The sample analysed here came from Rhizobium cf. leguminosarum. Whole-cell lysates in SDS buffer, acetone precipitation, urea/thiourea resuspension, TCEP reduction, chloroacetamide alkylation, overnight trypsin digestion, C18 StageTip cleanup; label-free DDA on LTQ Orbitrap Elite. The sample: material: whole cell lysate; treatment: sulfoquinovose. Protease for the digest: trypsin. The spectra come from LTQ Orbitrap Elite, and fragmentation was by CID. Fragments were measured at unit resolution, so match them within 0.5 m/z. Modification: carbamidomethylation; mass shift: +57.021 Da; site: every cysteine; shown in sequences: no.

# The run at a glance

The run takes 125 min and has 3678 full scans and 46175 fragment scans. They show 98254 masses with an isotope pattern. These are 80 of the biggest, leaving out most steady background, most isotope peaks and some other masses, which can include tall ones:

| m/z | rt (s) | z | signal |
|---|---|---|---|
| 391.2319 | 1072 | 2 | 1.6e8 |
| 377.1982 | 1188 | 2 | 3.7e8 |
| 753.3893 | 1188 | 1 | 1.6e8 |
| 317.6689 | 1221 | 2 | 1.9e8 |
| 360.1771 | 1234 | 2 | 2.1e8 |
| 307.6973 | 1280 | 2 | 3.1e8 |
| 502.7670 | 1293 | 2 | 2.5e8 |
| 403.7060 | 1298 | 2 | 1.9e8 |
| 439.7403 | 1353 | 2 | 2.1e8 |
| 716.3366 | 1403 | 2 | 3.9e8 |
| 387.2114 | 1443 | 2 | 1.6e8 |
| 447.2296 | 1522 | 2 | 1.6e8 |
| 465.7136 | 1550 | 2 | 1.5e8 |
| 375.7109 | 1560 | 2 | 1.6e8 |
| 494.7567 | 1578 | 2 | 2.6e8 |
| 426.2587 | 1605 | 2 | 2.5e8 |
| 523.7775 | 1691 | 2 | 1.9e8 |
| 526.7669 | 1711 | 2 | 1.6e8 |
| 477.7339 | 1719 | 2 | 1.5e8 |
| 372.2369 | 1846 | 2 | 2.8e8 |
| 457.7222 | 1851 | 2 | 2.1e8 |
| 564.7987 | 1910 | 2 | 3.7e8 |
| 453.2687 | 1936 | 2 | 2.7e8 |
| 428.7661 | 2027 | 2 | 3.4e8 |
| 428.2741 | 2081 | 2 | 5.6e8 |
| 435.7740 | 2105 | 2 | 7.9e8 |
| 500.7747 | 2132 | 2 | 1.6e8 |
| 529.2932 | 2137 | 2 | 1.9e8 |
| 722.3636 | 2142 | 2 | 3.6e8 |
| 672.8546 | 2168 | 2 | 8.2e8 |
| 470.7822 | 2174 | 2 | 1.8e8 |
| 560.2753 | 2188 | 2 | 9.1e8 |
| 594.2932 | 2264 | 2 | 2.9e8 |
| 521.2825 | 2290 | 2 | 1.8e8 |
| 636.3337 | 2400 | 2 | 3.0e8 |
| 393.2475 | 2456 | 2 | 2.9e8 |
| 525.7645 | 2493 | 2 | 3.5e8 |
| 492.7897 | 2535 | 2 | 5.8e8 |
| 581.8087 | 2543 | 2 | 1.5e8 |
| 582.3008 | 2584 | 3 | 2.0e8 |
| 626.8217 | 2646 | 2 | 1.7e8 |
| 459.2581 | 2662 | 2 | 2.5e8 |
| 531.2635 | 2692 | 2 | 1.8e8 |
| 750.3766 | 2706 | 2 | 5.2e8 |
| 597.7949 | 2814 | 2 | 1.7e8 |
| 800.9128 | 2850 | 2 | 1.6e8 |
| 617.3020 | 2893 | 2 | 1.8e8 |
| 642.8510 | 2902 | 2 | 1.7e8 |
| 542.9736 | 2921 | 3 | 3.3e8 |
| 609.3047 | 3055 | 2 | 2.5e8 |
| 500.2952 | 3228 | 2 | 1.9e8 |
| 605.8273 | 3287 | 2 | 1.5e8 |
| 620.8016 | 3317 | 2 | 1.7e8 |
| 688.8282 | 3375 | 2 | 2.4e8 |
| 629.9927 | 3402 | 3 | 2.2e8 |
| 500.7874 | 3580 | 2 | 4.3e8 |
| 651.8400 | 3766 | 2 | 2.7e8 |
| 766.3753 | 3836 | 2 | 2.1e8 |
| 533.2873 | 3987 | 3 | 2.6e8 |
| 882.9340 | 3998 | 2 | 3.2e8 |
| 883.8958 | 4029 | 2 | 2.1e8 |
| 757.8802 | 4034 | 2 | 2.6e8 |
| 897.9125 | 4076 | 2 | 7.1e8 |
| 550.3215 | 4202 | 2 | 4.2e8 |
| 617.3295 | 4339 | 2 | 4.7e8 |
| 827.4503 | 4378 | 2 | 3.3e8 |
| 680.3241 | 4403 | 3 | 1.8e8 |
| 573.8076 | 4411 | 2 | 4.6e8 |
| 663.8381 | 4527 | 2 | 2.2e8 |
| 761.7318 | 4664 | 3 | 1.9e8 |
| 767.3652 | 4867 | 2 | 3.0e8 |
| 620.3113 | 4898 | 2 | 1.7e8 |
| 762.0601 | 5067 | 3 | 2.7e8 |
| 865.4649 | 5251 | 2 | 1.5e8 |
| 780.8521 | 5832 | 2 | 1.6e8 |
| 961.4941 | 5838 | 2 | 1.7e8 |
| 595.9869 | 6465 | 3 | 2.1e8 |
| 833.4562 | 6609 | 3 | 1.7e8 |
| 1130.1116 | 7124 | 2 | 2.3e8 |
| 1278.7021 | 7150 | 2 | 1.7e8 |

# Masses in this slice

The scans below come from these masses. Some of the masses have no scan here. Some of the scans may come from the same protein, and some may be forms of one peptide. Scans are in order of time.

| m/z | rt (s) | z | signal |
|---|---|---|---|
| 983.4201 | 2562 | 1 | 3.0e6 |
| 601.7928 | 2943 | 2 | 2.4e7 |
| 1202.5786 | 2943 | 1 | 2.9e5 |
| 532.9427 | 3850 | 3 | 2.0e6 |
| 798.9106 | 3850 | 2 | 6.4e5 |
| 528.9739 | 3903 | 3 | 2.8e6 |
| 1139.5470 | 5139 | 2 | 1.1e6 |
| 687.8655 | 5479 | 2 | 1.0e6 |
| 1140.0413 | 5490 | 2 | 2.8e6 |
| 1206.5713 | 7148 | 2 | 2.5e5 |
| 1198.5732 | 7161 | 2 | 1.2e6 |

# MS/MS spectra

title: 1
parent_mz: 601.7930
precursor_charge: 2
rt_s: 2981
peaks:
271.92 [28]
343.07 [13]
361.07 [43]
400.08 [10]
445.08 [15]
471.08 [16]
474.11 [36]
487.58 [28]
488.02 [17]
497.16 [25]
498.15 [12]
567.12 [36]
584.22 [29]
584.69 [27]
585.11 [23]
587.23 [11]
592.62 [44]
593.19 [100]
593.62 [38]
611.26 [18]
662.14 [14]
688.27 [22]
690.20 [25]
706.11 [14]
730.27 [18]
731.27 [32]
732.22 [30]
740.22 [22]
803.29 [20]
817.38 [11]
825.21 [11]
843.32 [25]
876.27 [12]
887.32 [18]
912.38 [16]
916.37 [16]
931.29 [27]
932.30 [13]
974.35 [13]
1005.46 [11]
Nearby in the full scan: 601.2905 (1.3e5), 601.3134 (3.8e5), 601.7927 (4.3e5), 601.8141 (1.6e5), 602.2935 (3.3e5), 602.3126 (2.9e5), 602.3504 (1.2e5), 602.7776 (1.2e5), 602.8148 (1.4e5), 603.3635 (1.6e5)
Plausible peptides:
  DLSFENPGAPR (confidence 0.99)
Interpreted peaks: 271.92 = y2, 343.07 = y3, 400.08 = y4, 445.08 = b4-H2O, 487.58 = y9^2, 497.16 = y5, 592.62 = precursor-H2O^2, 611.26 = y6, 688.27 = b6-H2O, 706.11 = b6, 740.22 = y7, 803.29 = b7, 843.32 = b8-NH3, 887.32 = y8, 931.29 = b9, 932.30 = b9 13C, 974.35 = y9

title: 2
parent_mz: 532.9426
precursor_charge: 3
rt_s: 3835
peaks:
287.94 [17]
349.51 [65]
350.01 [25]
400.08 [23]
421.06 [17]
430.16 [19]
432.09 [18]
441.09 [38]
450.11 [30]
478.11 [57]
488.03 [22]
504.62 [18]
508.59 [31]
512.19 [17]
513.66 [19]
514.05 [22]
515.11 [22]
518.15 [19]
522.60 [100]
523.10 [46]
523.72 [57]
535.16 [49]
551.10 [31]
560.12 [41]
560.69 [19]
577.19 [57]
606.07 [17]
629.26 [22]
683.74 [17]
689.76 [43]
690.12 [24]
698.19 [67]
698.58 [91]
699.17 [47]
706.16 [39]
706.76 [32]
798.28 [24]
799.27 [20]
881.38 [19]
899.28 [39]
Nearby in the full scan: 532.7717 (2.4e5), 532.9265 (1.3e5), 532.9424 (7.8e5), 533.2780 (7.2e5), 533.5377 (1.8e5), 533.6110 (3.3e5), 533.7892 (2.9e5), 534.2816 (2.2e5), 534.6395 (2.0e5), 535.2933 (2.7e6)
Plausible peptides:
  TVFHAELTYGGVFR (confidence 0.85)
  other (confidence 0.15)
Interpreted peaks: 349.51 = y6^2, 400.08 = y7^2 or b7^2, 421.06 = y3, 450.11 = b8^2, 478.11 = y4, 512.19 = y9-H2O^2, 518.15 = y5-NH3, 535.16 = y5, 560.12 = b10^2, 629.26 = b12-H2O^2, 698.19 = y6, 698.58 = y12^2, 798.28 = b7, 899.28 = b8

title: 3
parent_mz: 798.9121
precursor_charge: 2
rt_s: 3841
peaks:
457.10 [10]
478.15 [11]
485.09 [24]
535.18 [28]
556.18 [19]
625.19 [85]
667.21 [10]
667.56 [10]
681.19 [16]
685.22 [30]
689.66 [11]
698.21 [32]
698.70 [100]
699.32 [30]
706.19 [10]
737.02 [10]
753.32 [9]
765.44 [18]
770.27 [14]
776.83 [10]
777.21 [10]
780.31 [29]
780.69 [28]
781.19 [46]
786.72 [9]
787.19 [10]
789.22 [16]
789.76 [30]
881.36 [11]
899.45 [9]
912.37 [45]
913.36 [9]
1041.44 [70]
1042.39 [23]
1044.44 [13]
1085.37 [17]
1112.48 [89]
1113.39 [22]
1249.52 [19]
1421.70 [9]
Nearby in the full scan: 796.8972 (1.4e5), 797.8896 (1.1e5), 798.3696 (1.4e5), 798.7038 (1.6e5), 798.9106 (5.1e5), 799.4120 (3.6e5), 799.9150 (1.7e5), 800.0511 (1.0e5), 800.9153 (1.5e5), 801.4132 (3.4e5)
Same neutral mass as scan 2, in a different charge state and at about the same time. Shared peaks include that scan's b8, y4, y5, y6 and y12^2.
Plausible peptides:
  TVFHAELTYGGVFR (confidence 0.99)
Interpreted peaks: 457.10 = a4 or y8^2, 478.15 = y4, 485.09 = b4, 535.18 = y5, 556.18 = b5, 625.19 = y11^2, 667.21 = b6-H2O, 681.19 = y6-NH3, 685.22 = b6, 698.21 = y6, 698.70 = y12^2, 770.27 = a7, 780.31 = b7-H2O, 789.76 = precursor-H2O^2, 881.36 = b8-H2O, 899.45 = b8, 912.37 = y8, 913.36 = y8 13C, 1041.44 = y9, 1042.39 = y9 13C, 1044.44 = b9-H2O, 1112.48 = y10, 1113.39 = y10 13C, 1249.52 = y11

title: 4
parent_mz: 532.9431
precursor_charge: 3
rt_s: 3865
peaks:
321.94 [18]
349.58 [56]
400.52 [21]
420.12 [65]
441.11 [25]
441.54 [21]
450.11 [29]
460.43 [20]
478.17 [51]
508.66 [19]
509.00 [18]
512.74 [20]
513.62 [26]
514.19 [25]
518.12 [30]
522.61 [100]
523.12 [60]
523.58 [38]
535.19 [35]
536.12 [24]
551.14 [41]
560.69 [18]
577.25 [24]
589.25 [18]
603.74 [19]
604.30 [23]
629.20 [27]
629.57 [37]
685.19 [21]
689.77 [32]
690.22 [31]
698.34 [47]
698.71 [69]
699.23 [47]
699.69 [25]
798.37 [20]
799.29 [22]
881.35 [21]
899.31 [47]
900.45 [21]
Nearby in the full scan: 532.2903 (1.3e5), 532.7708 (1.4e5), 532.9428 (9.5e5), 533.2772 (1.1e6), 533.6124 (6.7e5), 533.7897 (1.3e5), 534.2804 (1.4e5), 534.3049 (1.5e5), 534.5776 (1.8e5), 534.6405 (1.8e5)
Same precursor as scan 2. The peaks in common include that scan's b7, b8, b8^2, y4, y5, y6, y6^2 and y12^2.
Plausible peptides:
  TVFHAELTYGGVFR (confidence 0.98)
Interpreted peaks: 321.94 = y2, 349.58 = y6^2, 400.52 = y7^2, 441.11 = b8-H2O^2, 450.11 = b8^2, 478.17 = y4, 535.19 = y5, 560.69 = b10^2, 589.25 = b11^2, 629.20 = b12-H2O^2, 685.19 = b6, 698.34 = y6, 698.71 = y12^2, 798.37 = b7, 799.29 = y7, 881.35 = b8-H2O, 899.31 = b8, 900.45 = b8 13C

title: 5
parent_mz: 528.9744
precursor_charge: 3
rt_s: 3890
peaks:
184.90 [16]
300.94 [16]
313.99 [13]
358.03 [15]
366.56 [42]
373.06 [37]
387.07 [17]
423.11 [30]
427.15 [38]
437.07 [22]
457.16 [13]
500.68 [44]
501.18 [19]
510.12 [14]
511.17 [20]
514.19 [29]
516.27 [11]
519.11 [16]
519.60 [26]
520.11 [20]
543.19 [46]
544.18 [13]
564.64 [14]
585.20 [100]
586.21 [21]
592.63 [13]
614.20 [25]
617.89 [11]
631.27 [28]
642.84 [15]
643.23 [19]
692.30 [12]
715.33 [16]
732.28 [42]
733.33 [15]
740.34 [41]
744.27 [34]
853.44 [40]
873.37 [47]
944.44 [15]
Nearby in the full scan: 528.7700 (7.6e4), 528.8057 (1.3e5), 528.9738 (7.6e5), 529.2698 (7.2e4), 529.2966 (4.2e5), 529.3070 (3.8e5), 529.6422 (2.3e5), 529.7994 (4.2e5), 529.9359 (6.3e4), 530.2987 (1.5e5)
Plausible peptides:
  KALAADAVLFGAVGGPK (confidence 0.90)
Interpreted peaks: 358.03 = y4, 366.56 = y8^2, 423.11 = y9^2, 427.15 = b9^2, 457.16 = y5, 500.68 = b10^2, 510.12 = y6-H2O, 511.17 = y6-NH3, 564.64 = b12^2, 585.20 = y7, 586.21 = y7 13C, 614.20 = b13^2, 643.23 = b14^2, 732.28 = y8, 733.33 = y8 13C, 740.34 = b8, 853.44 = b9, 944.44 = y10

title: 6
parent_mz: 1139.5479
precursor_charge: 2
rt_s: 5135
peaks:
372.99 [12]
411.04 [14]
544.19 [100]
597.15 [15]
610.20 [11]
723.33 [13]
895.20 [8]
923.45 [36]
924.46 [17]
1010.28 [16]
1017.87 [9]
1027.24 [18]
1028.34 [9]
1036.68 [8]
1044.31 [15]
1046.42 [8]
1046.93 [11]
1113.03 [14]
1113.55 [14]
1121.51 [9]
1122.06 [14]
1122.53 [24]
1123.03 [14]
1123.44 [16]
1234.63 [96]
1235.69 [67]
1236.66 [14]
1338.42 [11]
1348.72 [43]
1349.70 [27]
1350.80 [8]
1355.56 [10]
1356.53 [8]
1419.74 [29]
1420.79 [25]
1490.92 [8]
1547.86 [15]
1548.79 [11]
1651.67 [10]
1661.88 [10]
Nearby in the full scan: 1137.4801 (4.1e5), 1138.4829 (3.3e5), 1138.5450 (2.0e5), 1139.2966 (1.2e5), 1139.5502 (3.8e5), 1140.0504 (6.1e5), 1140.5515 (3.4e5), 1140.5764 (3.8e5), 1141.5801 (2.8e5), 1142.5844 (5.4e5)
Plausible peptides:
  ADDNNSNGAANPTLSILAQYTK (confidence 0.99)
Interpreted peaks: 411.04 = y3, 610.20 = y5, 723.33 = y6, 923.45 = y8, 924.46 = y8 13C, 1027.24 = b11-NH3, 1028.34 = b11-NH3 13C, 1036.68 = y9, 1044.31 = b11, 1046.93 = y20^2, 1234.63 = y11, 1235.69 = y11 13C, 1338.42 = b14-NH3, 1348.72 = y12, 1349.70 = y12 13C, 1355.56 = b14, 1356.53 = b14 13C, 1419.74 = y13, 1420.79 = y13 13C, 1490.92 = y14, 1547.86 = y15, 1548.79 = y15 13C, 1651.67 = b17-NH3, 1661.88 = y16

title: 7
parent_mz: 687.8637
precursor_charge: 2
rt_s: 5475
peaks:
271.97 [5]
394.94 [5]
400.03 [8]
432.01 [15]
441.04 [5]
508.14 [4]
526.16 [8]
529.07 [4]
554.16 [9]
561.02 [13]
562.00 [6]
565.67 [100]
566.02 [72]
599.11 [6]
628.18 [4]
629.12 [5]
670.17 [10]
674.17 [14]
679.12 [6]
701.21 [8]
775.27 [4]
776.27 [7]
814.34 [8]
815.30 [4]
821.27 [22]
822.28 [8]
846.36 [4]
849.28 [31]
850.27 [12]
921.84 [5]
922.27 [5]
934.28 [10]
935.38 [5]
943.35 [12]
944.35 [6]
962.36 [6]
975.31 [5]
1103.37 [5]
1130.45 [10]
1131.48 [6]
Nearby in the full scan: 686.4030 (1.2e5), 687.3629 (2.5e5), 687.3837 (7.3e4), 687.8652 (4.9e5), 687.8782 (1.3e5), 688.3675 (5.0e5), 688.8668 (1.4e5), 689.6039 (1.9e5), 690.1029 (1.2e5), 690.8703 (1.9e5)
Plausible peptides:
  MLPVLFIECPR (confidence 0.99)
Interpreted peaks: 271.97 = y2, 432.01 = y3, 441.04 = b4, 508.14 = y8-H2O^2, 526.16 = a5, 554.16 = b5, 561.02 = y4, 562.00 = y4 13C, 565.67 = y9^2, 674.17 = y5, 701.21 = b6, 814.34 = b7, 815.30 = b7 13C, 821.27 = y6, 822.28 = y6 13C, 934.28 = y7, 935.38 = y7 13C, 943.35 = b8, 944.35 = b8 13C, 1103.37 = b9, 1130.45 = y9, 1131.48 = y9 13C

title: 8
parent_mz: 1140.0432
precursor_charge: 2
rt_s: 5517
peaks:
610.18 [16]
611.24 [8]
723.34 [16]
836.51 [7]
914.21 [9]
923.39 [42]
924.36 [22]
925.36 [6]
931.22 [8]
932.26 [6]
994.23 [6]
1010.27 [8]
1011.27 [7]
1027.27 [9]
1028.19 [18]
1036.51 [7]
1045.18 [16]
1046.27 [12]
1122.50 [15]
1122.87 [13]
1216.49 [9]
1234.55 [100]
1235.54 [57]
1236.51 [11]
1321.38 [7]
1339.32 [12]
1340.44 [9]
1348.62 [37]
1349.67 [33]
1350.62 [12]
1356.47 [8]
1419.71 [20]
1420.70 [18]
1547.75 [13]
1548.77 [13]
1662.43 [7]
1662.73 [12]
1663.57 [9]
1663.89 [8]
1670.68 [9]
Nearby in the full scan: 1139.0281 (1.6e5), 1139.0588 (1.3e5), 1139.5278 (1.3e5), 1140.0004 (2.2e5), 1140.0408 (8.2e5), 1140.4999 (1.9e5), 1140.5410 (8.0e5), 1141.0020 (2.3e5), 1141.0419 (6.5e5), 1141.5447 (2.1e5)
Against scan 6, this peptide measures about 0.99 Da heavier. The peaks in common include that scan's y5, y6, y8, y9, y11, y12, y13 and y15.
Plausible peptides:
  ADDNNSN(+0.98)GAANPTLSILAQYTK (confidence 0.80)
  other (confidence 0.20)
Interpreted peaks: 610.18 = y5, 611.24 = y5 13C, 723.34 = y6, 836.51 = y7, 914.21 = b10-NH3, 923.39 = y8, 924.36 = y8 13C, 931.22 = b10, 1027.27 = b11-H2O, 1028.19 = b11-NH3, 1036.51 = y9, 1045.18 = b11, 1046.27 = b11 13C, 1216.49 = y11-H2O, 1234.55 = y11, 1235.54 = y11 13C, 1348.62 = y12, 1349.67 = y12 13C, 1356.47 = b14, 1419.71 = y13, 1420.70 = y13 13C, 1547.75 = y15, 1548.77 = y15 13C, 1662.73 = y16, 1663.57 = y16 13C

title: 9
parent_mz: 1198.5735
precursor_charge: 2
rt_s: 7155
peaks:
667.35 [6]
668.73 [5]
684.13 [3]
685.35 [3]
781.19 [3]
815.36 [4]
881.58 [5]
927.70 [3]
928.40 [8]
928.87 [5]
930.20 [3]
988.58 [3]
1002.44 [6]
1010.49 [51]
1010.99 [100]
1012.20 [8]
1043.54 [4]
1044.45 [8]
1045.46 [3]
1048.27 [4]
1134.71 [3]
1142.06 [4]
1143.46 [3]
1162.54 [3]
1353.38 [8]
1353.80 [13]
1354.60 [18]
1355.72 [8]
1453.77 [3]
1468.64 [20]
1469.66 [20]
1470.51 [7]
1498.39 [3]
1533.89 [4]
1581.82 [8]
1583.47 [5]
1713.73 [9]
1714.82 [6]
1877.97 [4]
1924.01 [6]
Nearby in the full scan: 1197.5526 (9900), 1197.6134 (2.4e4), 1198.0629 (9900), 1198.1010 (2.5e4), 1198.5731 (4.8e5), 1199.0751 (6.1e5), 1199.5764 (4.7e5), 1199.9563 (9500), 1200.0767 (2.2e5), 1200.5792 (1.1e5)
Plausible peptides:
  N(+0.98)GGFPPLMIDPIDFTQMFAQR (confidence 0.40)
  other (confidence 0.60)
Interpreted peaks: 667.35 = b7-NH3, 815.36 = b8, 881.58 = y7, 928.40 = b9, 1010.99 = y17^2, 1043.54 = b10, 1143.46 = y9, 1353.80 = y11, 1468.64 = y12, 1469.66 = y12 13C, 1581.82 = y13

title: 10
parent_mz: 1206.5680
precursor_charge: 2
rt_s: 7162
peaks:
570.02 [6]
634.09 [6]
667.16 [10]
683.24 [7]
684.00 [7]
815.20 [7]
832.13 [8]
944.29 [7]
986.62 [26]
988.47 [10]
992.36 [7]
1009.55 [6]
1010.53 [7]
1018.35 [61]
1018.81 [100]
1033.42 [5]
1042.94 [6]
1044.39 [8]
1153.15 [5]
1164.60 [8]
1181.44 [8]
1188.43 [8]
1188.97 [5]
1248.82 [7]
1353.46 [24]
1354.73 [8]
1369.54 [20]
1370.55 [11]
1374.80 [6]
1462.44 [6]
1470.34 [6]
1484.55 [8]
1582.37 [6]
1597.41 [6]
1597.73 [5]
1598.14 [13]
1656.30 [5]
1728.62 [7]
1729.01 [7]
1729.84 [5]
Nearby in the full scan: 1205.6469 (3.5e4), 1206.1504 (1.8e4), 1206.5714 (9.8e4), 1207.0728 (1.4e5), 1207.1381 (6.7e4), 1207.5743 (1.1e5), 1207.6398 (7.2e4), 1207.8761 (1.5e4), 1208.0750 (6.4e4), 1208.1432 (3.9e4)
Plausible peptides:
  N(+0.98)GGFPPLMIDPIDFTQM(+15.99)FAQR (confidence 0.70)
  other (confidence 0.30)
Interpreted peaks: 667.16 = b7-NH3, 815.20 = b8, 1018.81 = y17^2, 1044.39 = y8, 1369.54 = y11, 1370.55 = y11 13C, 1484.55 = y12, 1597.73 = y13, 1728.62 = y14

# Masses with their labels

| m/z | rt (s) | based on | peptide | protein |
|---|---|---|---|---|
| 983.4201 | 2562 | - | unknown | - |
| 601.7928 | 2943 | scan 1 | DLSFENPGAPR | secB |
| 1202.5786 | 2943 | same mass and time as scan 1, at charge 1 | DLSFENPGAPR | secB |
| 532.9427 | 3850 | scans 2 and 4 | TVFHAELTYGGVFR | secB |
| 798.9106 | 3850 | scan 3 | TVFHAELTYGGVFR | secB |
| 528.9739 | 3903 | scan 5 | KALAADAVLFGAVGGPK | leuB |
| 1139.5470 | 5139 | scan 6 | ADDNNSNGAANPTLSILAQYTK | secB |
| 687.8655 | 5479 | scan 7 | MLPVLFIECPR | secB |
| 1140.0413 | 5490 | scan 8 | ADDNNSN(+0.98)GAANPTLSILAQYTK (uncertain) | secB, if the peptide is right |
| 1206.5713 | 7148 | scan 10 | N(+0.98)GGFPPLMIDPIDFTQM(+15.99)FAQR (uncertain) | secB, if the peptide is right |
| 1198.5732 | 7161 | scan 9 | N(+0.98)GGFPPLMIDPIDFTQMFAQR (only a guess) | secB, if the peptide is right |

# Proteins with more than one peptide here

- Scans 1, 2, 3, 4, 6 and 7: 4 peptides of Protein-export protein SecB (secB, A0A1S9GVT0, Rhizobium laguerreae). These scans cover residues 2-34, 77-90 and 99-109 of its 160 residues. Scans 8, 9 and 10 may belong here too.